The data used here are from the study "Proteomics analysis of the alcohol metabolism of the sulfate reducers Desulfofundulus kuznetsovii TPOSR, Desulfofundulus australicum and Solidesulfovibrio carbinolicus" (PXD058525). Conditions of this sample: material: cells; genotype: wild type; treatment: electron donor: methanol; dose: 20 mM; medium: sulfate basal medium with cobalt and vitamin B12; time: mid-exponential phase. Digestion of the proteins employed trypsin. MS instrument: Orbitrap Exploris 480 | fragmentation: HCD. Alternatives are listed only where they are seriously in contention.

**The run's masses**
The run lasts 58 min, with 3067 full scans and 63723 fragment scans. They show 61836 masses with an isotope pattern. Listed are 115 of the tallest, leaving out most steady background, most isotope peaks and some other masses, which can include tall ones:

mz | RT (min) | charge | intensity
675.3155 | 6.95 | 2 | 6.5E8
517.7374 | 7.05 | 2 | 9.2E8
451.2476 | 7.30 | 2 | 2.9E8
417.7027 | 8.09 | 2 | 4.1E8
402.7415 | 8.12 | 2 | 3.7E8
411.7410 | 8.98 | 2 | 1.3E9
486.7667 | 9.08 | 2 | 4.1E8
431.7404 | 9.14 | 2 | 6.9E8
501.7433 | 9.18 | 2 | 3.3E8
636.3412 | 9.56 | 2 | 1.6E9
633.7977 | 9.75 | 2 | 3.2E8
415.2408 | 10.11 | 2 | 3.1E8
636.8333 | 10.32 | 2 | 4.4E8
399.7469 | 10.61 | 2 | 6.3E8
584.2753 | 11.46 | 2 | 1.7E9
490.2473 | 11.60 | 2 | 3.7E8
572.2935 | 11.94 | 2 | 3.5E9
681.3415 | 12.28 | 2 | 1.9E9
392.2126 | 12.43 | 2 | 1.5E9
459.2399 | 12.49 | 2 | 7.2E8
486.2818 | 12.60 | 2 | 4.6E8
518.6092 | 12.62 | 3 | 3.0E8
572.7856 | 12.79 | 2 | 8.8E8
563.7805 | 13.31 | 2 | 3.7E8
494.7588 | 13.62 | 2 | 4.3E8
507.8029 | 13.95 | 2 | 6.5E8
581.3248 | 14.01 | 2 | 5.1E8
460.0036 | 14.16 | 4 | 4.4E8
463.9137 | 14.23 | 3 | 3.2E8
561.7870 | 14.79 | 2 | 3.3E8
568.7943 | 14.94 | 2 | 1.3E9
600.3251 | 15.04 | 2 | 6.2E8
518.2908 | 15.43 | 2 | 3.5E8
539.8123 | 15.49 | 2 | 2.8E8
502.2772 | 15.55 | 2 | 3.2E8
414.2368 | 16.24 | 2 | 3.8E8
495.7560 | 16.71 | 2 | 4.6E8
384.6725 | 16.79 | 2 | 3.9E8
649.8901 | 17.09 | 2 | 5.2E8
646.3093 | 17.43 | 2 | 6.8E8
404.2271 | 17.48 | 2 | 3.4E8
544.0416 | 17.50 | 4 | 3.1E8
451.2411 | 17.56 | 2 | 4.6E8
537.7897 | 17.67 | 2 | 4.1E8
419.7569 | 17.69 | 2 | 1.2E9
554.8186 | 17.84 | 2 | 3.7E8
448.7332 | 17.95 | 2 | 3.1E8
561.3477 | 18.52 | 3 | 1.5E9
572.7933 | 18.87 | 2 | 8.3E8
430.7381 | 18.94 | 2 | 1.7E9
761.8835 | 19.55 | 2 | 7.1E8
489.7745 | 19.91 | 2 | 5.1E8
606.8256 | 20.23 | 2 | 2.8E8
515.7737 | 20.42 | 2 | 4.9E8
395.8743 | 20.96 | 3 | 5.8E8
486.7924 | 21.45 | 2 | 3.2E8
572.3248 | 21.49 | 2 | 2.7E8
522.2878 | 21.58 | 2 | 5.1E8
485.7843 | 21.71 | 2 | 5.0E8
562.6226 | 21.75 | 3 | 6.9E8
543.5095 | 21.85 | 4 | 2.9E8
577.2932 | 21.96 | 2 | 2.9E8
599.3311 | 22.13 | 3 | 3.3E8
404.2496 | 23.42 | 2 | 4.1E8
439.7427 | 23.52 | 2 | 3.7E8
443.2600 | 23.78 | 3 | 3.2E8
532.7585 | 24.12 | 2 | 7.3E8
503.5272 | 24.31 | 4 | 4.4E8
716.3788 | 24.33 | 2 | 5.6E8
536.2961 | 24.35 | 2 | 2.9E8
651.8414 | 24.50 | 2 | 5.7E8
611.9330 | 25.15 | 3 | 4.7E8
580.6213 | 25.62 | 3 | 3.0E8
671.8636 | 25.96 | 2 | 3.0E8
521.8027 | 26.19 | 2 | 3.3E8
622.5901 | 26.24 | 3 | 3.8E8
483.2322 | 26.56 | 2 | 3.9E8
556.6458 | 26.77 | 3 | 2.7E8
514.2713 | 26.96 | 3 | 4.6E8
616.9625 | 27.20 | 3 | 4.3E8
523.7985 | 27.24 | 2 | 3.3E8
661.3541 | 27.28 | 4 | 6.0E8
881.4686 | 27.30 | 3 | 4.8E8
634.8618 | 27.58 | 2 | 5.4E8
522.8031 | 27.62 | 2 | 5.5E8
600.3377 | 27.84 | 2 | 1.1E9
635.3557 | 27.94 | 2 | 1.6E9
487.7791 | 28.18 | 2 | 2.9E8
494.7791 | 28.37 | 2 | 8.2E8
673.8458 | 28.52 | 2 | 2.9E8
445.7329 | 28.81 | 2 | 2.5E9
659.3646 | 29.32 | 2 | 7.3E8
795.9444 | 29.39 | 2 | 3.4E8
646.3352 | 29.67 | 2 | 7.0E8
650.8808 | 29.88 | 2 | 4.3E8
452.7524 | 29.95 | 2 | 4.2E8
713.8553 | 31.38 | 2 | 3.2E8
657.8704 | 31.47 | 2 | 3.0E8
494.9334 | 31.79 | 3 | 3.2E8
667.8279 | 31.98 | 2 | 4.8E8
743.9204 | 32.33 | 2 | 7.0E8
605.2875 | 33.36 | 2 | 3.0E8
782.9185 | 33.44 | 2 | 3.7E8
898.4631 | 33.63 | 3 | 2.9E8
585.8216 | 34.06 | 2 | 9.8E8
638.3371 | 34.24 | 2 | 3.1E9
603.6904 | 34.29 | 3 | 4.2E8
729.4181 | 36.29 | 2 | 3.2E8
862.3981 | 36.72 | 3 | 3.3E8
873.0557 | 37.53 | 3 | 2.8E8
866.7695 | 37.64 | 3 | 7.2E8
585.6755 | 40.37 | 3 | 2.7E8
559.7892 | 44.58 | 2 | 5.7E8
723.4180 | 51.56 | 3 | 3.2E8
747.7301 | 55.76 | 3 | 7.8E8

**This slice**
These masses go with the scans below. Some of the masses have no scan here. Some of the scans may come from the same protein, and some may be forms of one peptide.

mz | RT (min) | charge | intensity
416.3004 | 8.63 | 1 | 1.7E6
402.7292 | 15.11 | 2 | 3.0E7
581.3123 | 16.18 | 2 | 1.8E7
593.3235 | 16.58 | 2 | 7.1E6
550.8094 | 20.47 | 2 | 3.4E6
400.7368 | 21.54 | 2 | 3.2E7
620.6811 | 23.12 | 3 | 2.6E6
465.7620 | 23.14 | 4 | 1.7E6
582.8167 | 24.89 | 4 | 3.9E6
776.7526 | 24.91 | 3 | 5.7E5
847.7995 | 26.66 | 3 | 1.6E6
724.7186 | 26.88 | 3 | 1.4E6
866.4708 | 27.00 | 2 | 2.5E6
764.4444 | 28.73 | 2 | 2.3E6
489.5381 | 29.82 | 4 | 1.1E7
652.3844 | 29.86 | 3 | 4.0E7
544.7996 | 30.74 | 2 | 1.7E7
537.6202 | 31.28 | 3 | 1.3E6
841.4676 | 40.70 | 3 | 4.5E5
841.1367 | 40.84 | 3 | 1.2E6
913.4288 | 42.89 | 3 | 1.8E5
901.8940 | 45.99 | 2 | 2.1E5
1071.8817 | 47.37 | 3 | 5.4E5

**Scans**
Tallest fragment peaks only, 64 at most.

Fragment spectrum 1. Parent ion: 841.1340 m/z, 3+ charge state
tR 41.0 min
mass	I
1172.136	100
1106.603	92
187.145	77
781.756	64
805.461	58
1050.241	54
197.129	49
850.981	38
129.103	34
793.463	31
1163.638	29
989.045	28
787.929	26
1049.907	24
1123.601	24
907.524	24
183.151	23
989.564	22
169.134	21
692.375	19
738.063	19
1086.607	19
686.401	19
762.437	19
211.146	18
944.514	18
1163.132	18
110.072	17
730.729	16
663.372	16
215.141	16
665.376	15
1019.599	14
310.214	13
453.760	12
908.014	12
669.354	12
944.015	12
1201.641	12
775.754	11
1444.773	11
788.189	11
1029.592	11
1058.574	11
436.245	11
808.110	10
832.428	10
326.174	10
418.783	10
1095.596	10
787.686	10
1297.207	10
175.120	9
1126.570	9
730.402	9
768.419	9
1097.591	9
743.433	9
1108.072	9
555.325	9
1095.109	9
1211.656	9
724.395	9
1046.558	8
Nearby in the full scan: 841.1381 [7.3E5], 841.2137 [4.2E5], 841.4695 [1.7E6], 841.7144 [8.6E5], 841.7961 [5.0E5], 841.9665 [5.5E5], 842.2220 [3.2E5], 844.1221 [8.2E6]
Annotated peaks: {"129.103": "y1-H2O", "169.134": "a2", "197.129": "b2", "310.214": "b3", "326.174": "LPD internal", "436.245": "y4", "663.372": "y6", "665.376": "y13++", "738.063": "y21+++", "762.437": "y7", "808.110": "y23+++", "944.015": "y18++", "944.514": "y18++ iso1", "1029.592": "y10", "1086.607": "y11", "1097.591": "y21-H2O++", "1106.603": "y21++", "1163.132": "y22++", "1163.638": "y22++ iso1", "1201.641": "y12", "1211.656": "y23++", "1444.773": "y14"}
Peptide call: VPLPDITELVDKDGPAVVNISTTK (confident)
Protein: Probable periplasmic serine endoprotease DegP-like (C3Y92_07075, A0A4P6HKI1, Solidesulfovibrio carbinolicus)

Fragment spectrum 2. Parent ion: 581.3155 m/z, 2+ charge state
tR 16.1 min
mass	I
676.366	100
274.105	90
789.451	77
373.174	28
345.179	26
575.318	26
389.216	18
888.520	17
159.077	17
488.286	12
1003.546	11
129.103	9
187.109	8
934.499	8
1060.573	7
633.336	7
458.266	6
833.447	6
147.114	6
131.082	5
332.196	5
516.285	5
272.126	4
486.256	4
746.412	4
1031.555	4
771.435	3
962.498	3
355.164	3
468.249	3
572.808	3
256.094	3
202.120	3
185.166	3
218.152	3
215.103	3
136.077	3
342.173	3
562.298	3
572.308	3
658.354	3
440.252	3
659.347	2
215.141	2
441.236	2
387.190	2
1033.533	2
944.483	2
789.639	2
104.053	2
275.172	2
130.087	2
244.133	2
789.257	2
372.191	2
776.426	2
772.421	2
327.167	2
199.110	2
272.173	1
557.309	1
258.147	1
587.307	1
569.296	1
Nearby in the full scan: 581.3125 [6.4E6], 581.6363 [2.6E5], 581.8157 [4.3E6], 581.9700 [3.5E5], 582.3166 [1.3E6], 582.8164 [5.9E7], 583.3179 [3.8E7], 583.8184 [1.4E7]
Annotated peaks: {"129.103": "y1-H2O", "130.087": "y1-NH3", "131.082": "a2", "147.114": "y1", "159.077": "b2", "187.109": "SV internal", "215.103": "DV internal", "215.141": "IT internal", "244.133": "SVG internal", "256.094": "b3-H2O", "258.147": "y2-NH3", "272.126": "GDV internal", "274.105": "b3", "275.172": "y2", "332.196": "y3", "345.179": "a4", "355.164": "b4-H2O", "372.191": "y4-NH3", "373.174": "b4", "389.216": "y4", "458.266": "a5", "468.249": "b5-H2O", "486.256": "b5", "488.286": "y5", "557.309": "y6-H2O", "569.296": "b6-H2O", "572.308": "precursor-H2O++", "572.808": "precursor-H2O++ iso1", "575.318": "y6", "587.307": "b6", "658.354": "y7-H2O", "676.366": "y7", "771.435": "y8-H2O", "772.421": "y8-NH3", "789.451": "y8", "888.520": "y9", "1003.546": "y10", "1060.573": "y11"}
Peptide call: TGDVITSVGGQK (confident)
Protein: Probable periplasmic serine endoprotease DegP-like (C3Y92_07075, A0A4P6HKI1, Solidesulfovibrio carbinolicus)
Likely interfering peptide: MPTSIATNATR/2 at m/z 581.80, with y5 562.298, y6 633.336, y8 833.447, y9 934.499, y10 1031.555

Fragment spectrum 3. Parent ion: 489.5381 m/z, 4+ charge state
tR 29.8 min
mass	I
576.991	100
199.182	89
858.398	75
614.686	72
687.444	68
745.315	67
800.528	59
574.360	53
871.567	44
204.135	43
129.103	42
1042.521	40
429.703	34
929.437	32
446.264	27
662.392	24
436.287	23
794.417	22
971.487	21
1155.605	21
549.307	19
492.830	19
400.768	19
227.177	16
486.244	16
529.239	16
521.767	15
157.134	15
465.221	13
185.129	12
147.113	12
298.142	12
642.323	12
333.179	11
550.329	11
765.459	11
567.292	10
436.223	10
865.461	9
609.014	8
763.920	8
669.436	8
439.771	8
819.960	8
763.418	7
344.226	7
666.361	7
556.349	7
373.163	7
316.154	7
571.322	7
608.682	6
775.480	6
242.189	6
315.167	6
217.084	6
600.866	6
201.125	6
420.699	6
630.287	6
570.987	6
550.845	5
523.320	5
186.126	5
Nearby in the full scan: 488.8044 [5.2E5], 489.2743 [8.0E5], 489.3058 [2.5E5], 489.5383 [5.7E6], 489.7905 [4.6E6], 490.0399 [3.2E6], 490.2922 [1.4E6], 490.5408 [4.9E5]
Annotated peaks: {"129.103": "y1-H2O", "147.113": "y1", "186.126": "y2-H2O", "199.182": "a2", "204.135": "y2", "217.084": "TD internal", "227.177": "b2", "242.189": "LK internal", "315.167": "y3-H2O", "316.154": "y3-NH3", "333.179": "y3", "344.226": "y6++", "400.768": "y7++", "436.287": "y8++", "446.264": "y4", "486.244": "b9++", "492.830": "y9++", "556.349": "y5-H2O", "574.360": "y5", "576.991": "y16+++", "600.866": "y11++", "614.686": "y17+++", "669.436": "y6-H2O", "687.444": "y6", "800.528": "y7", "871.567": "y8", "971.487": "b9", "1155.605": "b11"}
Peptide call: IIGRDAETDLALLKIEGK (confident)
Protein: Probable periplasmic serine endoprotease DegP-like (C3Y92_07075, A0A4P6HKI1, Solidesulfovibrio carbinolicus)
Likely interfering peptide: IAGAVGFSTR/2 at m/z 489.77, with b2 185.129, y5 567.292, y6 666.361, y8 794.417, y9 865.461

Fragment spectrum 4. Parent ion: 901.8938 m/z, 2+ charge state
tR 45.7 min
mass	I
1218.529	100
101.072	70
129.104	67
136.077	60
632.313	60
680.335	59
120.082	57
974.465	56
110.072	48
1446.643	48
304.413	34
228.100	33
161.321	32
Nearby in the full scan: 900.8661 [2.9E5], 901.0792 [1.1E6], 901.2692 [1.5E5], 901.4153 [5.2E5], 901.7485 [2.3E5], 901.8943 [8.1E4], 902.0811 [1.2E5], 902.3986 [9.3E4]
Annotated peaks: {"101.072": "Imm-Q", "120.082": "Imm-F", "129.104": "y1-H2O", "680.335": "y5", "974.465": "y7", "1218.529": "y9", "1446.643": "y11"}
Peptide call: GGQGGPMDEFFEQFEK (fairly confident)
Protein: Probable periplasmic serine endoprotease DegP-like (C3Y92_07075, A0A4P6HKI1, Solidesulfovibrio carbinolicus)

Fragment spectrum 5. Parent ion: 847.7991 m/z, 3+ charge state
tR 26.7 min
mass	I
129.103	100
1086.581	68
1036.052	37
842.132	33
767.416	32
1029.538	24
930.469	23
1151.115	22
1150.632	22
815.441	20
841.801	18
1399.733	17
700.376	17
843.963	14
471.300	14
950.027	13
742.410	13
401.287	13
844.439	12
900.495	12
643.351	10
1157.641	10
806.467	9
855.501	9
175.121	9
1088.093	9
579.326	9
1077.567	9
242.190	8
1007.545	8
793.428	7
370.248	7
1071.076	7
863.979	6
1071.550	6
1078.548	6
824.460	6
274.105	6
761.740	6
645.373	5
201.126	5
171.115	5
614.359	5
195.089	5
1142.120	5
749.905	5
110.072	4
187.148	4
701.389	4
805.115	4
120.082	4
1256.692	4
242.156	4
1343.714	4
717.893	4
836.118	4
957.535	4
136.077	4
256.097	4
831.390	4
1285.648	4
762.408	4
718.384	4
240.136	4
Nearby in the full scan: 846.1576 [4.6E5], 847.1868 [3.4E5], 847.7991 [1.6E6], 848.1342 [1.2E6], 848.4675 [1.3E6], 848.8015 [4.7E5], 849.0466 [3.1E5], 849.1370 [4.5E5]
Annotated peaks: {"171.115": "GI internal", "175.121": "y1", "242.156": "b3", "242.190": "IK internal", "256.097": "TGD-H2O internal", "274.105": "TGD internal", "370.248": "b4", "401.287": "y3", "471.300": "b5", "579.326": "y10++", "643.351": "b7", "700.376": "y13++", "701.389": "y6", "742.410": "b8", "749.905": "y14++", "767.416": "y22+++", "793.428": "y15++", "805.115": "y23+++", "806.467": "b17++", "815.441": "y7", "841.801": "precursor-H2O+++", "842.132": "precursor-NH3+++", "843.963": "y16++", "855.501": "b9", "863.979": "b18++", "900.495": "y17++", "930.469": "y8", "950.027": "y18++", "1007.545": "y19++", "1029.538": "y9", "1036.052": "y20++", "1071.076": "b22++", "1077.567": "y21-H2O++", "1086.581": "y21++", "1142.120": "y22-NH3++", "1150.632": "y22++", "1157.641": "y10", "1256.692": "b14", "1399.733": "y13"}
Peptide call: AGIKTGDVITSVGGQKVDNANDLLR (confident)
Protein: Probable periplasmic serine endoprotease DegP-like (C3Y92_07075, A0A4P6HKI1, Solidesulfovibrio carbinolicus)

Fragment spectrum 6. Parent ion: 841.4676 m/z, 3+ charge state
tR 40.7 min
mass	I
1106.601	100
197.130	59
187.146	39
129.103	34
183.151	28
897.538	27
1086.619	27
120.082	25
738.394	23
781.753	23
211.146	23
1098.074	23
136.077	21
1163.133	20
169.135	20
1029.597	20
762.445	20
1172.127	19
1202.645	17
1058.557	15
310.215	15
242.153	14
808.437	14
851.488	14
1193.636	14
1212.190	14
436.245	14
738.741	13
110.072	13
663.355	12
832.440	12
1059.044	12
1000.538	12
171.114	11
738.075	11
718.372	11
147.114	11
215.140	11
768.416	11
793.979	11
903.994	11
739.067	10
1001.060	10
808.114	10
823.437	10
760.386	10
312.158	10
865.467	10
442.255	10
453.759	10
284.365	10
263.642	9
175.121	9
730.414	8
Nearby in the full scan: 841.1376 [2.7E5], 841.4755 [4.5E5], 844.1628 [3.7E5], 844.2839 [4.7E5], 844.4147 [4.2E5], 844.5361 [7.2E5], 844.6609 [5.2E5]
Annotated peaks: {"129.103": "y1-H2O", "147.114": "y1", "169.135": "a2", "171.114": "AV internal", "183.151": "PL-CO internal", "187.146": "IT-CO internal", "197.130": "b2", "211.146": "PL internal", "215.140": "IT internal", "310.215": "b3", "436.245": "y4", "663.355": "y6", "738.394": "b14-NH3++", "762.445": "y7", "808.114": "y23+++", "865.467": "b8", "1000.538": "y19++", "1029.597": "y10", "1086.619": "y11", "1098.074": "y21-NH3++", "1106.601": "y21++", "1163.133": "y22++", "1202.645": "y23-H2O++"}
Peptide call: VPLPDITELVDKDGPAVVNISTTK as its M+1 isotope (fairly confident)
Protein: Probable periplasmic serine endoprotease DegP-like (C3Y92_07075, A0A4P6HKI1, Solidesulfovibrio carbinolicus)

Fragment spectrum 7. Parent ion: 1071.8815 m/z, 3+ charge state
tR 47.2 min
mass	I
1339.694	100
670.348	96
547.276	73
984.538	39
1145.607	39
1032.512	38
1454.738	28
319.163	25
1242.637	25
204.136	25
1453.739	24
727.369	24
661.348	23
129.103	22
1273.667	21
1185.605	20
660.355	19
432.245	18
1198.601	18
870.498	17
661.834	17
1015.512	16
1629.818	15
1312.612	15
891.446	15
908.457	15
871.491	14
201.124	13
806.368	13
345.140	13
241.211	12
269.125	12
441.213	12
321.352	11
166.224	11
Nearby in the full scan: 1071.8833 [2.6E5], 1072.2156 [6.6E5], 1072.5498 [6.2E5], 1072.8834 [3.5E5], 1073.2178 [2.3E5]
Annotated peaks: {"129.103": "y1-H2O", "201.124": "SI internal", "204.136": "y2", "269.125": "NPG internal", "319.163": "y3", "345.140": "QTD internal", "432.245": "y4", "547.276": "y5", "660.355": "y6", "661.348": "y14-H2O++", "661.834": "y14-NH3++", "670.348": "y14++", "727.369": "y15++", "870.498": "y8", "984.538": "y10", "1032.512": "b10", "1145.607": "b11", "1185.605": "y12", "1242.637": "y13", "1273.667": "b12", "1339.694": "y14", "1453.739": "y15", "1454.738": "y15 iso1", "1629.818": "b16-H2O"}
Peptide call: IIGAGPFDNFIQTDASINPGNSGGPLIDLDGK (fairly confident)
Protein: Probable periplasmic serine endoprotease DegP-like (C3Y92_07075, A0A4P6HKI1, Solidesulfovibrio carbinolicus)

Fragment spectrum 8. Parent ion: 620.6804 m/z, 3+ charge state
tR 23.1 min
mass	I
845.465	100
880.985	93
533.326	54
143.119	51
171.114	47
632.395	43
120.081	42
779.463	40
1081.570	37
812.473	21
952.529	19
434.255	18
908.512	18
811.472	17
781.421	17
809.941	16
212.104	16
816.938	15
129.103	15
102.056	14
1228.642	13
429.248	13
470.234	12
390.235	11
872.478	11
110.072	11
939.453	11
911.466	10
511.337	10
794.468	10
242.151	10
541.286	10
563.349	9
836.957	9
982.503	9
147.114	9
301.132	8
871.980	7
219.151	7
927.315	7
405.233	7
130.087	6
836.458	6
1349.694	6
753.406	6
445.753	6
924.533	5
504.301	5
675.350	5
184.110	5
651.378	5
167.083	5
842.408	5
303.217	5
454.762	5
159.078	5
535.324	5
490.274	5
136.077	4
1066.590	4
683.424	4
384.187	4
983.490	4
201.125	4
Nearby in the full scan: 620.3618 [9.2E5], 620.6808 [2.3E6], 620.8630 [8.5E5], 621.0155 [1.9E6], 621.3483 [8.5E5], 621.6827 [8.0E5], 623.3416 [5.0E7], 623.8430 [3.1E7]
Annotated peaks: {"102.056": "Imm-E", "120.081": "Imm-F", "129.103": "y1-H2O", "130.087": "y1-NH3", "143.119": "a2", "147.114": "y1", "159.078": "SA internal", "171.114": "b2", "242.151": "b3", "303.217": "y2", "390.235": "y6++", "434.255": "y3", "445.753": "y7-H2O++", "454.762": "y7++", "490.274": "y8++", "511.337": "b5", "533.326": "y4", "541.286": "b11++", "632.395": "y5", "675.350": "y12++", "753.406": "y13++", "779.463": "y6", "794.468": "b8", "809.941": "y14++", "836.458": "y15-H2O++", "836.957": "y15-NH3++", "845.465": "y15++", "871.980": "y16-H2O++", "872.478": "y16-NH3++", "880.985": "y16++", "908.512": "y7", "924.533": "a10", "952.529": "b10", "1066.590": "y9", "1081.570": "b11", "1228.642": "b12", "1349.694": "y12"}
Peptide call: VAAIRPGESAEFVVMRK (confident)
Protein: Probable periplasmic serine endoprotease DegP-like (C3Y92_07075, A0A4P6HKI1, Solidesulfovibrio carbinolicus)

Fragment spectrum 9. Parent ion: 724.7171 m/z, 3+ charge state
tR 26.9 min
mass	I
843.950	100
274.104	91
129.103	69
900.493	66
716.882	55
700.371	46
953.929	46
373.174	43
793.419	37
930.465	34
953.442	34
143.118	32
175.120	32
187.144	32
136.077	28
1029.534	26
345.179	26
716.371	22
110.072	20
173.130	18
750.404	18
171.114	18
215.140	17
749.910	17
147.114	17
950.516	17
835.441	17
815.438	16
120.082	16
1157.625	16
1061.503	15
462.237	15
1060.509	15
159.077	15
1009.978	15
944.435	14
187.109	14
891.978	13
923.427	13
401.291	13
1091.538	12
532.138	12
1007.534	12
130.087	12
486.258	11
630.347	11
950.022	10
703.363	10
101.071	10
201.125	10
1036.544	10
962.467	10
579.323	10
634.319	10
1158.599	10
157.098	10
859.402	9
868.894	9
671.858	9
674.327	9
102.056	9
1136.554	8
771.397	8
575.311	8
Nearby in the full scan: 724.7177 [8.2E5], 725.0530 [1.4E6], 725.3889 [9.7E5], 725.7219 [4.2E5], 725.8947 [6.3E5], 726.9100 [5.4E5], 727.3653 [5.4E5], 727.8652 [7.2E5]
Against scan 5, the neutral mass is about 369.25 Da lighter. Shared peaks include scan 5's y10++, y13++, y14++, y15++, y16++, y17++, y18++ and y19++. Moved by the same mass: that scan's b7 to 274.104 (b3 here), b8 to 373.174 (b4 here), b9 to 486.258 (b5 here).
Annotated peaks: {"101.071": "Imm-Q", "129.103": "VG-CO internal", "157.098": "VG internal", "159.077": "b2", "175.120": "y1", "187.109": "SV internal", "187.144": "IT-CO internal", "215.140": "IT internal", "274.104": "b3", "345.179": "a4", "373.174": "b4", "401.291": "y3", "486.258": "b5", "579.323": "y10++", "630.347": "y5", "671.858": "y12++", "674.327": "b7", "700.371": "y13++", "749.910": "y14++", "793.419": "y15++", "815.438": "y7", "835.441": "y16-NH3++", "843.950": "y16++", "891.978": "y17-NH3++", "900.493": "y17++", "930.465": "y8", "950.022": "y18++", "950.516": "y18++ iso1", "1007.534": "y19++", "1029.534": "y9", "1157.625": "y10"}
Peptide call: TGDVITSVGGQKVDNANDLLR (confident)
Protein: Probable periplasmic serine endoprotease DegP-like (C3Y92_07075, A0A4P6HKI1, Solidesulfovibrio carbinolicus)

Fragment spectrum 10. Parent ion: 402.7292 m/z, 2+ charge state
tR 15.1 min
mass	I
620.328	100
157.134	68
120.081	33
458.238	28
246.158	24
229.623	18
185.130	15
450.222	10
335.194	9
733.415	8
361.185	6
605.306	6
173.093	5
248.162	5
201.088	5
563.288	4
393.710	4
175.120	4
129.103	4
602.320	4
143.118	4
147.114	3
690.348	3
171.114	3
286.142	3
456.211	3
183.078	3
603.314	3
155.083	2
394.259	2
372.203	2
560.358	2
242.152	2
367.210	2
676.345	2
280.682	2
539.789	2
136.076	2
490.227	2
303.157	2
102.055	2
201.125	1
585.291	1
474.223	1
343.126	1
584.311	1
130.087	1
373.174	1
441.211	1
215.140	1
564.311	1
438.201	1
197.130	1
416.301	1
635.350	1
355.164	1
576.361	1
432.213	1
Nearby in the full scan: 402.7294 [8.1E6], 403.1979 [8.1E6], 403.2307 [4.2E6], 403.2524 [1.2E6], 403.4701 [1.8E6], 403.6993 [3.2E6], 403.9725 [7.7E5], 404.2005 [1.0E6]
Annotated peaks: {"129.103": "y1-H2O", "130.087": "y1-NH3", "143.118": "LG-CO internal", "147.114": "y1", "157.134": "a2", "171.114": "LG internal", "185.130": "b2", "242.152": "b3", "248.162": "y2", "286.142": "GLD internal", "335.194": "y3", "367.210": "y7++", "373.174": "GLDS internal", "432.213": "y4-H2O", "450.222": "y4", "602.320": "y6-H2O", "620.328": "y6", "733.415": "y7"}
Peptide call: ALGLDSTK (confident)
Protein: Probable periplasmic serine endoprotease DegP-like (C3Y92_07075, A0A4P6HKI1, Solidesulfovibrio carbinolicus)
Likely interfering peptide: EAFPDAR/2 at m/z 403.20, with y1 175.120, b2 201.088, y2 246.158, y3 361.185, y4 458.238, y5 605.306, y6 676.345

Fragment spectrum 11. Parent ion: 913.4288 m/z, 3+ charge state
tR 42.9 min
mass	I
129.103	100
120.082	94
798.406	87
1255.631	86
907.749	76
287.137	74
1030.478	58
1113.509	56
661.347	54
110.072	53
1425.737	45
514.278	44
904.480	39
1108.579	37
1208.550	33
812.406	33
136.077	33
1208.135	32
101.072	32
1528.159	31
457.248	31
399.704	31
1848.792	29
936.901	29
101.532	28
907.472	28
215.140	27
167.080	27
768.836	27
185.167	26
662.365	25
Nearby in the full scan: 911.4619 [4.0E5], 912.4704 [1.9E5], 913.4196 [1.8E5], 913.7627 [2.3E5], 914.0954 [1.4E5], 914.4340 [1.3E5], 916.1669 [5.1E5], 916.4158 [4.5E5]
Annotated peaks: {"101.072": "Imm-Q", "110.072": "Imm-H", "120.082": "Imm-F", "136.077": "b3++", "399.704": "y7++", "457.248": "y4", "514.278": "y5", "661.347": "y6", "768.836": "b14++", "798.406": "y7", "907.749": "precursor-NH3+++", "1030.478": "b18-H2O++", "1113.509": "y18++"}
Peptide call: RGGQGGPMDEFFEQFEKHFGPQGR (fairly confident)
Protein: Probable periplasmic serine endoprotease DegP-like (C3Y92_07075, A0A4P6HKI1, Solidesulfovibrio carbinolicus)

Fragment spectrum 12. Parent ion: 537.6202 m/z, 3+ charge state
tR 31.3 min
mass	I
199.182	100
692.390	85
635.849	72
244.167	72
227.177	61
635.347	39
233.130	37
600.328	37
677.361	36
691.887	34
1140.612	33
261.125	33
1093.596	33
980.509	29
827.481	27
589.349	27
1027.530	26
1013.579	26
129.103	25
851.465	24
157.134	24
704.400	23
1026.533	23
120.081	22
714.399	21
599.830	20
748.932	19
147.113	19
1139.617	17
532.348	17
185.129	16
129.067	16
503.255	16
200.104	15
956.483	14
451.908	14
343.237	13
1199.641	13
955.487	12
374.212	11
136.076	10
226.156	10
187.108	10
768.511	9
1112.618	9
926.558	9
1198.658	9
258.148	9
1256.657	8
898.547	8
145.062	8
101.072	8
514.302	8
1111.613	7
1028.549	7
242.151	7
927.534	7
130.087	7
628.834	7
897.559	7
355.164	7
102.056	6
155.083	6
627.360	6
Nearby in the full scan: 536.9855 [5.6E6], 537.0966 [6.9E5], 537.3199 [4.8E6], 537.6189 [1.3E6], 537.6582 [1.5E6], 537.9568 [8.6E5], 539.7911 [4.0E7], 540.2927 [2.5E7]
Annotated peaks: {"102.056": "Imm-E", "120.081": "Imm-F", "129.103": "y1-H2O", "130.087": "y1-NH3", "136.076": "Imm-Y", "145.062": "b2", "147.113": "y1", "258.148": "b3", "451.908": "y12+++", "532.348": "y5", "628.834": "y11++", "677.361": "y12++", "704.400": "y7", "851.465": "y8", "980.509": "y9", "1093.596": "y10", "1256.657": "y11"}
Peptide call: SGLPYLEFGDSGKLK (confident)
Protein: Probable periplasmic serine endoprotease DegP-like (C3Y92_07075, A0A4P6HKI1, Solidesulfovibrio carbinolicus)

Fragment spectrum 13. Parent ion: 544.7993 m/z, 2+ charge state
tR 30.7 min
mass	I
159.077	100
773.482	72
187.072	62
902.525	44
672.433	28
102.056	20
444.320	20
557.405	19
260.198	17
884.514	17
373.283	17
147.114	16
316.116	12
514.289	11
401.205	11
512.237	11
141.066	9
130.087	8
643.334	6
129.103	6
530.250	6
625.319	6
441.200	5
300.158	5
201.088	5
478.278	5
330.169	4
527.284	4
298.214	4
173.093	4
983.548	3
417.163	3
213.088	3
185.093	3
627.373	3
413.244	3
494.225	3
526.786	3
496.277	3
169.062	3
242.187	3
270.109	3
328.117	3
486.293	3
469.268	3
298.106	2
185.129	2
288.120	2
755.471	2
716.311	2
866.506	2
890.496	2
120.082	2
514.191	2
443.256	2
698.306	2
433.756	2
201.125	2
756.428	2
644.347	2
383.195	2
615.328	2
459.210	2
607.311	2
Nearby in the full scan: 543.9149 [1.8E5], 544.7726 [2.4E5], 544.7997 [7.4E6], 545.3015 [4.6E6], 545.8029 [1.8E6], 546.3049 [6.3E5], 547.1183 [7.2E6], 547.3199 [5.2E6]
Annotated peaks: {"102.056": "Imm-E", "129.103": "y1-H2O", "130.087": "y1-NH3", "147.114": "y1", "159.077": "a2", "169.062": "b2-H2O", "173.093": "AE-CO internal", "185.129": "LA internal", "187.072": "b2", "201.088": "AE internal", "242.187": "y2-H2O", "260.198": "y2", "288.120": "a3", "298.106": "b3-H2O", "298.214": "LAL internal", "300.158": "DLA internal", "316.116": "b3", "330.169": "TDL internal", "373.283": "y3", "401.205": "TDLA internal", "413.244": "DLAL internal", "417.163": "b4", "443.256": "y8-NH3++", "444.320": "y4", "459.210": "ETDL internal", "478.278": "y9-H2O++", "557.405": "y5", "672.433": "y6", "698.306": "b7-H2O", "716.311": "b7", "755.471": "y7-H2O", "773.482": "y7", "884.514": "y8-H2O", "902.525": "y8"}
Peptide call: DAETDLALLK (confident)
Protein: Probable periplasmic serine endoprotease DegP-like (C3Y92_07075, A0A4P6HKI1, Solidesulfovibrio carbinolicus)

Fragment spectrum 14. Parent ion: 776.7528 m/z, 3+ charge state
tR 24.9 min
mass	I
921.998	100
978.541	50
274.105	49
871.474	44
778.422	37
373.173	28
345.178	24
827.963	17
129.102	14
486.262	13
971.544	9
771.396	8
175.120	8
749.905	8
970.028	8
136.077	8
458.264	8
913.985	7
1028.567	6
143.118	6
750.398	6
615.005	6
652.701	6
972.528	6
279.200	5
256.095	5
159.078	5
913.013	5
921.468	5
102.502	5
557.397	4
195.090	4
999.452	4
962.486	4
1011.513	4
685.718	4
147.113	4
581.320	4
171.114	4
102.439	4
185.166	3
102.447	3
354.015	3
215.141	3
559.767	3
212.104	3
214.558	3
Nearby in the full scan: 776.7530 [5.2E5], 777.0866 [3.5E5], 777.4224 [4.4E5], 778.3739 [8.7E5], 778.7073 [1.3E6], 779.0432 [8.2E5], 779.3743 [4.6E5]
Compared with scan 9, this peptide measures about 156.11 Da heavier. Shared peaks include that scan's b2, b3, b4, b5 and y1. Shifted by that mass, divided by the ion's charge: that scan's y3 to 557.397 (y4 here), y7 to 971.544 (y8 here), y12++ to 749.905 (y13++ here), y13++ to 778.422 (y14++ here), y14++ to 827.963 (y15++ here).
Annotated peaks: {"159.078": "b2", "175.120": "y1", "215.141": "IT internal", "256.095": "b3-H2O", "274.105": "b3", "279.200": "y4++", "345.178": "a4", "373.173": "b4", "458.264": "a5", "486.262": "b5", "557.397": "y4", "685.718": "y19+++", "749.905": "y13++", "778.422": "y14++", "827.963": "y15++", "871.474": "y16++", "921.998": "y17++", "970.028": "y18-NH3++", "971.544": "y8", "978.541": "y18++"}
Peptide call: TGDVITSVGGQKVDNANDLLRR (confident)
Protein: Probable periplasmic serine endoprotease DegP-like (C3Y92_07075, A0A4P6HKI1, Solidesulfovibrio carbinolicus)

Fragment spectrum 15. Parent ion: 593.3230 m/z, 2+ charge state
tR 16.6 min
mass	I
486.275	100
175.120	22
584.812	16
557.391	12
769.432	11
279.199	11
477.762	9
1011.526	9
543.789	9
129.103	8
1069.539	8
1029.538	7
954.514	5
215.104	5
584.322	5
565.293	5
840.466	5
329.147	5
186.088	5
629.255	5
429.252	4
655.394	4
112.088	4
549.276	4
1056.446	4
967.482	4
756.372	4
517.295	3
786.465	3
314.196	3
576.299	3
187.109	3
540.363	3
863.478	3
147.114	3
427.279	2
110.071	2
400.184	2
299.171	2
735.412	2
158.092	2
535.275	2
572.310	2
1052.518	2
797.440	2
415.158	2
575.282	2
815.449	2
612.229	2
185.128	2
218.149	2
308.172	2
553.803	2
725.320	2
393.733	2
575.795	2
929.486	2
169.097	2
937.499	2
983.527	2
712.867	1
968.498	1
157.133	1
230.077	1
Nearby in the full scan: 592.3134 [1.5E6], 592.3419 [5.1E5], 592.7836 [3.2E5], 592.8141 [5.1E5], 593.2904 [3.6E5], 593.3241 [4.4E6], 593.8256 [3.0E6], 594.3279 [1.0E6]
Annotated peaks: {"112.088": "Imm-R-NH3", "158.092": "y1-NH3", "175.120": "y1", "186.088": "NA internal", "187.109": "a2", "215.104": "b2", "230.077": "DN internal", "314.196": "y2-NH3", "329.147": "b3", "393.733": "y6++", "400.184": "b4", "415.158": "DNAN internal", "427.279": "y3-NH3", "429.252": "y7++", "477.762": "y8-NH3++", "486.275": "y8++", "535.275": "y9-NH3++", "540.363": "y4-NH3", "543.789": "y9++", "557.391": "y4", "584.322": "precursor-H2O++", "584.812": "precursor-NH3++", "612.229": "b6-NH3", "629.255": "b6", "655.394": "y5-NH3", "725.320": "b7-NH3", "769.432": "y6-NH3", "786.465": "y6", "840.466": "y7-NH3", "954.514": "y8-NH3", "983.527": "a9", "1011.526": "b9", "1069.539": "y9-NH3"}
Peptide call: VDNANDLLRR (confident)
Protein: Probable periplasmic serine endoprotease DegP-like (C3Y92_07075, A0A4P6HKI1, Solidesulfovibrio carbinolicus)

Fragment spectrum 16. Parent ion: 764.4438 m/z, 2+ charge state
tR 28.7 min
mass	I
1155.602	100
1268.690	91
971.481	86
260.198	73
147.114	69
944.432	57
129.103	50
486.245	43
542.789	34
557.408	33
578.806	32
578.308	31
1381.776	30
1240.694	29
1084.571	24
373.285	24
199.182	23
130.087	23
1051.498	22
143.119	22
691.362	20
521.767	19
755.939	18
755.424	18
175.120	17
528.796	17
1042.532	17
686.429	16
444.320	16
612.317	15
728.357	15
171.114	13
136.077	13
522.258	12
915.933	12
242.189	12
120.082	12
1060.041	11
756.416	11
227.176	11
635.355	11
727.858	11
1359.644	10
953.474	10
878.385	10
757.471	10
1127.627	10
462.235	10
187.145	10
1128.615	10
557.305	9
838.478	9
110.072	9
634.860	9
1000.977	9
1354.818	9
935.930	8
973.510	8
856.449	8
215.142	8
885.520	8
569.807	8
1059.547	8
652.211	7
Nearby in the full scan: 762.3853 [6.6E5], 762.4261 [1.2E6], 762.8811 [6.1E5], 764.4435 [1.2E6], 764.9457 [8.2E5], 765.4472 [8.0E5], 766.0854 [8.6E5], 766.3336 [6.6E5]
Compared with scan 3, this peptide measures about 427.25 Da lighter. The peaks in common include scan 3's b2, b9, b9++, b11 and y1. Moved by the same mass: that scan's y6 to 260.198 (y2 here), y7 to 373.285 (y3 here), y8 to 444.320 (y4 here).
Annotated peaks: {"129.103": "y1-H2O", "130.087": "y1-NH3", "143.119": "IG-CO internal", "147.114": "y1", "171.114": "IG internal", "199.182": "a2", "227.176": "b2", "242.189": "y2-H2O", "260.198": "y2", "373.285": "y3", "444.320": "y4", "486.245": "b9++", "542.789": "b10++", "557.408": "y5", "578.308": "b11++", "578.806": "b11++ iso1", "755.939": "precursor-NH3++", "856.449": "b8", "953.474": "b9-H2O", "971.481": "b9", "1084.571": "b10", "1155.602": "b11", "1240.694": "a12", "1268.690": "b12", "1381.776": "b13"}
Peptide call: IIGRDAETDLALLK (confident)
Protein: Probable periplasmic serine endoprotease DegP-like (C3Y92_07075, A0A4P6HKI1, Solidesulfovibrio carbinolicus)

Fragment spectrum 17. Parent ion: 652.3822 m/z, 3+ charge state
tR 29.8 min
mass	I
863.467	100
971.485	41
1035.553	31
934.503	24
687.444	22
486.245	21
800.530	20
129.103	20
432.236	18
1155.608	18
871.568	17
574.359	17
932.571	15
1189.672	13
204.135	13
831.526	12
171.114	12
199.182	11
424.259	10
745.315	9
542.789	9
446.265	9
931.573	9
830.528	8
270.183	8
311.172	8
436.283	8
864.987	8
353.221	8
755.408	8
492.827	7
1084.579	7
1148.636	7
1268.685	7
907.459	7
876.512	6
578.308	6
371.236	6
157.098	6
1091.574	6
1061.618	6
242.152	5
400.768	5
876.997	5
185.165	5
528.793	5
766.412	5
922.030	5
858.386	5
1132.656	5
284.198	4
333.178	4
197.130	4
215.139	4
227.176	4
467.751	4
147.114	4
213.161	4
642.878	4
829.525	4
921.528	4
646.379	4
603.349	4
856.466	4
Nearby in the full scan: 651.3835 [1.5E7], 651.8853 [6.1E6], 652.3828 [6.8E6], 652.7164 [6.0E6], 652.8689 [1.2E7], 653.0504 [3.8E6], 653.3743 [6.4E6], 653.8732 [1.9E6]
The same neutral mass as scan 3, at another charge and at about the same time. The peaks in common include scan 3's y4, y5, y6, y7, y7++, y8, y8++ and y9++.
Annotated peaks: {"129.103": "y1-H2O", "147.114": "y1", "171.114": "IG internal", "199.182": "a2", "204.135": "y2", "227.176": "b2", "284.198": "b3", "333.178": "y3", "400.768": "y7++", "436.283": "y8++", "446.265": "y4", "486.245": "b9++", "492.827": "y9++", "542.789": "b10++", "574.359": "y5", "578.308": "b11++", "646.379": "precursor-H2O+++", "687.444": "y6", "755.408": "b7", "800.530": "y7", "856.466": "b8", "864.987": "y16++", "871.568": "y8", "876.512": "b16++", "921.528": "y17++", "922.030": "y17++ iso1", "971.485": "b9", "1084.579": "b10", "1155.608": "b11", "1268.685": "b12"}
Peptide call: IIGRDAETDLALLKIEGK (confident)
Protein: Probable periplasmic serine endoprotease DegP-like (C3Y92_07075, A0A4P6HKI1, Solidesulfovibrio carbinolicus)
Likely interfering peptide: GVLTAPYVESIR/2 at m/z 652.87, with b2 157.098, b3 270.183, y5 603.349, y6 766.412, y7 863.467, y8 934.503, y9 1035.553, y10 1148.636

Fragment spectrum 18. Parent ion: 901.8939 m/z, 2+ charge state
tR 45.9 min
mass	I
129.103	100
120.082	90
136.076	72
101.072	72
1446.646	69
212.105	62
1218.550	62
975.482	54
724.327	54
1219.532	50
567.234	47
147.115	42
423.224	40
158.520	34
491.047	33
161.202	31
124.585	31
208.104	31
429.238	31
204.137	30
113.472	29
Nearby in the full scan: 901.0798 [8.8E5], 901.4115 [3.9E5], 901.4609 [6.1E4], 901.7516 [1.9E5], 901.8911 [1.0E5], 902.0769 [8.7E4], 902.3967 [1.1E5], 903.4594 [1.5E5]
Annotated peaks: {"101.072": "Imm-Q", "120.082": "Imm-F", "129.103": "y1-H2O", "147.115": "y1", "212.105": "GGP internal", "423.224": "y3", "567.234": "b7-H2O", "1218.550": "y9", "1446.646": "y11"}
Peptide call: GGQGGPMDEFFEQFEK (fairly confident)
Protein: Probable periplasmic serine endoprotease DegP-like (C3Y92_07075, A0A4P6HKI1, Solidesulfovibrio carbinolicus)

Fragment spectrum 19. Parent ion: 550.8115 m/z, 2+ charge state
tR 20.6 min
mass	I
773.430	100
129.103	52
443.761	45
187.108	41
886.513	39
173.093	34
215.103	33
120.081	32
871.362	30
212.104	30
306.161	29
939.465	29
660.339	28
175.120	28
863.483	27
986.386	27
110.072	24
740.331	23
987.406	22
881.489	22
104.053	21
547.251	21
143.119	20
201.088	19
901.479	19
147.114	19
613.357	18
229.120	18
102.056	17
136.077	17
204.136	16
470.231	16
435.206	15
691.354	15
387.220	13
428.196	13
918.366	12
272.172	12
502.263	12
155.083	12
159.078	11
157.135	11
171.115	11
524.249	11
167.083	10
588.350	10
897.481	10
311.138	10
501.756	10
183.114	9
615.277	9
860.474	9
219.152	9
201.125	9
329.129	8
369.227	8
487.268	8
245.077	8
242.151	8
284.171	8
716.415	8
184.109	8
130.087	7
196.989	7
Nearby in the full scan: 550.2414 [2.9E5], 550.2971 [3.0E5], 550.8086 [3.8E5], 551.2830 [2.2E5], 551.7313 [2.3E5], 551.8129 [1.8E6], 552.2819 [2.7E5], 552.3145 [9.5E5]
Annotated peaks: {"129.103": "y1-H2O", "130.087": "y1-NH3", "147.114": "y1", "187.108": "a2", "204.136": "y2", "215.103": "b2", "387.220": "y7++", "443.761": "y8++", "588.350": "y5", "716.415": "y6", "773.430": "y7", "886.513": "y8", "897.481": "b8"}
Peptide call: DVIGQLRDGK (confident)
Protein: Probable periplasmic serine endoprotease DegP-like (C3Y92_07075, A0A4P6HKI1, Solidesulfovibrio carbinolicus)

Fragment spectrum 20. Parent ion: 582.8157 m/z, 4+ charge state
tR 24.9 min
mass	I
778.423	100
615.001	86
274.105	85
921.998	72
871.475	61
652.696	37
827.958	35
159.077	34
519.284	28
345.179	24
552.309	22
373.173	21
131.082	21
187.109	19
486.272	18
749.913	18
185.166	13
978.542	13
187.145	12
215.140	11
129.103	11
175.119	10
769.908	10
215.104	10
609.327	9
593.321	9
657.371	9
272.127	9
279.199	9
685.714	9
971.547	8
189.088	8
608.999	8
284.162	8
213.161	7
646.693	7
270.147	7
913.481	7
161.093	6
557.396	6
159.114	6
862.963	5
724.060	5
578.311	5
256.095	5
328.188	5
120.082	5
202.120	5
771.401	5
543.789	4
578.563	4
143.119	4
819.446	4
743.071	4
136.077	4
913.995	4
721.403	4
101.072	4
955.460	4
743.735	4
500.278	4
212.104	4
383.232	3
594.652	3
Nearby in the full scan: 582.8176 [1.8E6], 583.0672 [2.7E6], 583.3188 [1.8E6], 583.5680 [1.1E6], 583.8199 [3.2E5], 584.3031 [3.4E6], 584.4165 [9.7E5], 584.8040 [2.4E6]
Same neutral mass as scan 14, in a different charge state and at about the same time. The peaks in common include scan 14's y8, y13++, y14++, y15++, y16++, y17++, y18++ and y19+++.
Annotated peaks: {"101.072": "Imm-Q", "131.082": "a2", "159.077": "b2", "159.114": "SV-CO internal", "161.093": "TS-CO internal", "175.119": "y1", "185.166": "VI-CO internal", "187.109": "SV internal", "187.145": "IT-CO internal", "189.088": "TS internal", "213.161": "VI internal", "215.104": "DV internal", "215.140": "IT internal", "256.095": "b3-H2O", "272.127": "GDV internal", "274.105": "b3", "279.199": "y4++", "328.188": "DVI internal", "345.179": "a4", "373.173": "b4", "486.272": "y8++", "500.278": "y13+++", "519.284": "y14+++", "543.789": "y9++", "552.309": "y15+++", "557.396": "y4", "578.311": "precursor-H2O++++", "578.563": "precursor-NH3++++", "593.321": "y10++", "615.001": "y17+++", "652.696": "y18+++", "657.371": "y11++", "685.714": "y19+++", "721.403": "y12++", "724.060": "y20+++", "743.071": "y21+++", "749.913": "y13++", "769.908": "y14-NH3++", "778.423": "y14++", "819.446": "y15-NH3++", "827.958": "y15++", "862.963": "y16-NH3++", "871.475": "y16++", "913.481": "y17-NH3++", "921.998": "y17++", "971.547": "y8", "978.542": "y18++"}
Peptide call: TGDVITSVGGQKVDNANDLLRR (confident)
Protein: Probable periplasmic serine endoprotease DegP-like (C3Y92_07075, A0A4P6HKI1, Solidesulfovibrio carbinolicus)

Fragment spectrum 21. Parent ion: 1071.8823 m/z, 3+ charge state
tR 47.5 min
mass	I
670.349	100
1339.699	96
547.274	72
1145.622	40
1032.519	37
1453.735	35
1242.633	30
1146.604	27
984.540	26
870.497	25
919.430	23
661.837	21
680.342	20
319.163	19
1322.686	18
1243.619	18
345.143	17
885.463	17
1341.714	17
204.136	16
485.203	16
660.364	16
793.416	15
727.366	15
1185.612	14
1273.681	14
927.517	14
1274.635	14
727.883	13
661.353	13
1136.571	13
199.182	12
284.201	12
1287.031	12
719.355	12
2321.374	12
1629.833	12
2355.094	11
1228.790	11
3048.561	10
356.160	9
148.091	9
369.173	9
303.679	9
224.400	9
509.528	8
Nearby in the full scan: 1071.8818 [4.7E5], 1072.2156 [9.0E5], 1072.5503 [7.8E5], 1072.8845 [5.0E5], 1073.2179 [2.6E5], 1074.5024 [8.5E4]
The same precursor as scan 7 and at about the same time. Recurring here: that scan's y8, y10, y12, y13, y14, y14++, y15 and y15++.
Annotated peaks: {"199.182": "a2", "204.136": "y2", "284.201": "b3", "319.163": "y3", "345.143": "QTD internal", "356.160": "PGNS internal", "547.274": "y5", "660.364": "y6", "661.353": "y14-H2O++", "661.837": "y14-NH3++", "670.349": "y14++", "727.366": "y15++", "870.497": "y8", "885.463": "b9", "927.517": "y9", "984.540": "y10", "1032.519": "b10", "1185.612": "y12", "1242.633": "y13", "1273.681": "b12", "1339.699": "y14", "1453.735": "y15"}
Peptide call: IIGAGPFDNFIQTDASINPGNSGGPLIDLDGK (fairly confident)
Protein: Probable periplasmic serine endoprotease DegP-like (C3Y92_07075, A0A4P6HKI1, Solidesulfovibrio carbinolicus)

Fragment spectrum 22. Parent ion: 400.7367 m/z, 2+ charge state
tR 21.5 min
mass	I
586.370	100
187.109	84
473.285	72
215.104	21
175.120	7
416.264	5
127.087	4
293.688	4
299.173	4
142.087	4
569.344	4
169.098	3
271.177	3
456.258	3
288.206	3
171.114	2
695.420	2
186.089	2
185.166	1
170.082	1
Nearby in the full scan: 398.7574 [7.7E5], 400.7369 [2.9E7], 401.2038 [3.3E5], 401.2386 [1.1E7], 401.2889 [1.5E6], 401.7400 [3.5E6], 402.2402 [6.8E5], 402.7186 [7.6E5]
Against scan 19, this peptide measures about 300.15 Da lighter. Shared peaks include that scan's b2. Moved by the same mass, divided by the ion's charge: that scan's y5 to 288.206 (y2 here), y6 to 416.264 (y3 here), y7 to 473.285 (y4 here), y8 to 586.370 (y5 here), y8++ to 293.688 (y5++ here).
Annotated peaks: {"171.114": "IG internal", "175.120": "y1", "186.089": "GQ internal", "187.109": "a2", "215.104": "b2", "271.177": "y2-NH3", "288.206": "y2", "293.688": "y5++", "299.173": "IGQ internal", "416.264": "y3", "456.258": "y4-NH3", "473.285": "y4", "569.344": "y5-NH3", "586.370": "y5"}
Peptide call: DVIGQLR (confident)
Protein: Probable periplasmic serine endoprotease DegP-like (C3Y92_07075, A0A4P6HKI1, Solidesulfovibrio carbinolicus)

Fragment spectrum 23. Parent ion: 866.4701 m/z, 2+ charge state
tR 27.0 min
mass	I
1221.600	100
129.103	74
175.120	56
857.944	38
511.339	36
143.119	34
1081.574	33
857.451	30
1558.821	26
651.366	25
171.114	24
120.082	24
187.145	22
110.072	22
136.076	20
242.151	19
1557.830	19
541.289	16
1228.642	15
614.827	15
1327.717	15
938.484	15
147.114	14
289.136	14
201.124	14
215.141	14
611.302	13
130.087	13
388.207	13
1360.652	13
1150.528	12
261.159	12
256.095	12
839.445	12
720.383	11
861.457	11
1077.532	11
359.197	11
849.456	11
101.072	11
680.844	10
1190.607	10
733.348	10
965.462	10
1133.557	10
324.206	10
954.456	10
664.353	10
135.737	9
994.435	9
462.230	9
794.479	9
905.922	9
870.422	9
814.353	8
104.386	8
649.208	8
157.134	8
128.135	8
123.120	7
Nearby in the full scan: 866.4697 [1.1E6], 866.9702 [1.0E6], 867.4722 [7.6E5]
Against scan 8, the neutral mass is about 128.09 Da lighter. Recurring here: that scan's b2, b3, b5, b11, b11++ and b12. Moved by the same mass, divided by the ion's charge: that scan's y2 to 175.120 (y1 here), y6 to 651.366 (y5 here), y9 to 938.484 (y8 here), y12 to 1221.600 (y11 here), y12++ to 611.302 (y11++ here).
Annotated peaks: {"120.082": "Imm-F", "143.119": "a2", "171.114": "b2", "175.120": "y1", "242.151": "b3", "289.136": "y2-NH3", "388.207": "y3-NH3", "511.339": "b5", "541.289": "b11++", "611.302": "y11++", "614.827": "b12++", "651.366": "y5", "664.353": "b13++", "680.844": "y12-NH3++", "938.484": "y8", "1081.574": "b11", "1221.600": "y11", "1228.642": "b12", "1327.717": "b13", "1557.830": "b15", "1558.821": "b15 iso1"}
Peptide call: VAAIRPGESAEFVVMR (confident)
Protein: Probable periplasmic serine endoprotease DegP-like (C3Y92_07075, A0A4P6HKI1, Solidesulfovibrio carbinolicus)

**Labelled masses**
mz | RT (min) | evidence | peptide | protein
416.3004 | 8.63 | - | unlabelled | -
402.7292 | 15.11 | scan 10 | ALGLDSTK | Probable periplasmic serine endoprotease DegP-like (A0A4P6HKI1)
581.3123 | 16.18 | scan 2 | TGDVITSVGGQK | Probable periplasmic serine endoprotease DegP-like (A0A4P6HKI1)
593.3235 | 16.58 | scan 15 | VDNANDLLRR | Probable periplasmic serine endoprotease DegP-like (A0A4P6HKI1)
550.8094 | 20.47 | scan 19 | DVIGQLRDGK | Probable periplasmic serine endoprotease DegP-like (A0A4P6HKI1)
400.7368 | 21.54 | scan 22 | DVIGQLR | Probable periplasmic serine endoprotease DegP-like (A0A4P6HKI1)
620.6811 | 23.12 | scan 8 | VAAIRPGESAEFVVMRK | Probable periplasmic serine endoprotease DegP-like (A0A4P6HKI1)
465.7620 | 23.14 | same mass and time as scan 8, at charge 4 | VAAIRPGESAEFVVMRK | Probable periplasmic serine endoprotease DegP-like (A0A4P6HKI1)
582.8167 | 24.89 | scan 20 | TGDVITSVGGQKVDNANDLLRR | Probable periplasmic serine endoprotease DegP-like (A0A4P6HKI1)
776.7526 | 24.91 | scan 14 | TGDVITSVGGQKVDNANDLLRR | Probable periplasmic serine endoprotease DegP-like (A0A4P6HKI1)
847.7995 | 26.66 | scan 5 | AGIKTGDVITSVGGQKVDNANDLLR | Probable periplasmic serine endoprotease DegP-like (A0A4P6HKI1)
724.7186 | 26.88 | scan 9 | TGDVITSVGGQKVDNANDLLR | Probable periplasmic serine endoprotease DegP-like (A0A4P6HKI1)
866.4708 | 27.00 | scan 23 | VAAIRPGESAEFVVMR | Probable periplasmic serine endoprotease DegP-like (A0A4P6HKI1)
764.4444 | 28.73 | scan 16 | IIGRDAETDLALLK | Probable periplasmic serine endoprotease DegP-like (A0A4P6HKI1)
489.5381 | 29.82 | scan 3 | IIGRDAETDLALLKIEGK | Probable periplasmic serine endoprotease DegP-like (A0A4P6HKI1)
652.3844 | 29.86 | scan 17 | IIGRDAETDLALLKIEGK | Probable periplasmic serine endoprotease DegP-like (A0A4P6HKI1)
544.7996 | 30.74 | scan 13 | DAETDLALLK | Probable periplasmic serine endoprotease DegP-like (A0A4P6HKI1)
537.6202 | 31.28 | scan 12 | SGLPYLEFGDSGKLK | Probable periplasmic serine endoprotease DegP-like (A0A4P6HKI1)
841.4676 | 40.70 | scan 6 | VPLPDITELVDKDGPAVVNISTTK as its M+1 isotope | Probable periplasmic serine endoprotease DegP-like (A0A4P6HKI1)
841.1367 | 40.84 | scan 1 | VPLPDITELVDKDGPAVVNISTTK | Probable periplasmic serine endoprotease DegP-like (A0A4P6HKI1)
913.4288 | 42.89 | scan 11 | RGGQGGPMDEFFEQFEKHFGPQGR | Probable periplasmic serine endoprotease DegP-like (A0A4P6HKI1)
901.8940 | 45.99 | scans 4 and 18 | GGQGGPMDEFFEQFEK | Probable periplasmic serine endoprotease DegP-like (A0A4P6HKI1)
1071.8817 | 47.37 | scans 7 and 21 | IIGAGPFDNFIQTDASINPGNSGGPLIDLDGK | Probable periplasmic serine endoprotease DegP-like (A0A4P6HKI1)

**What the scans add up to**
- Scans 1, 2, 3, 4, 5, 6, 7, 8, 9, 10, 11, 12, 13, 14, 15, 16, 17, 18, 19, 20, 21, 22 and 23: 18 peptides of Probable periplasmic serine endoprotease DegP-like (C3Y92_07075, A0A4P6HKI1, Solidesulfovibrio carbinolicus). These scans cover residues 26-49, 64-87, 138-170, 199-230, 256-265, 286-293 and 309-351 of its 486 residues.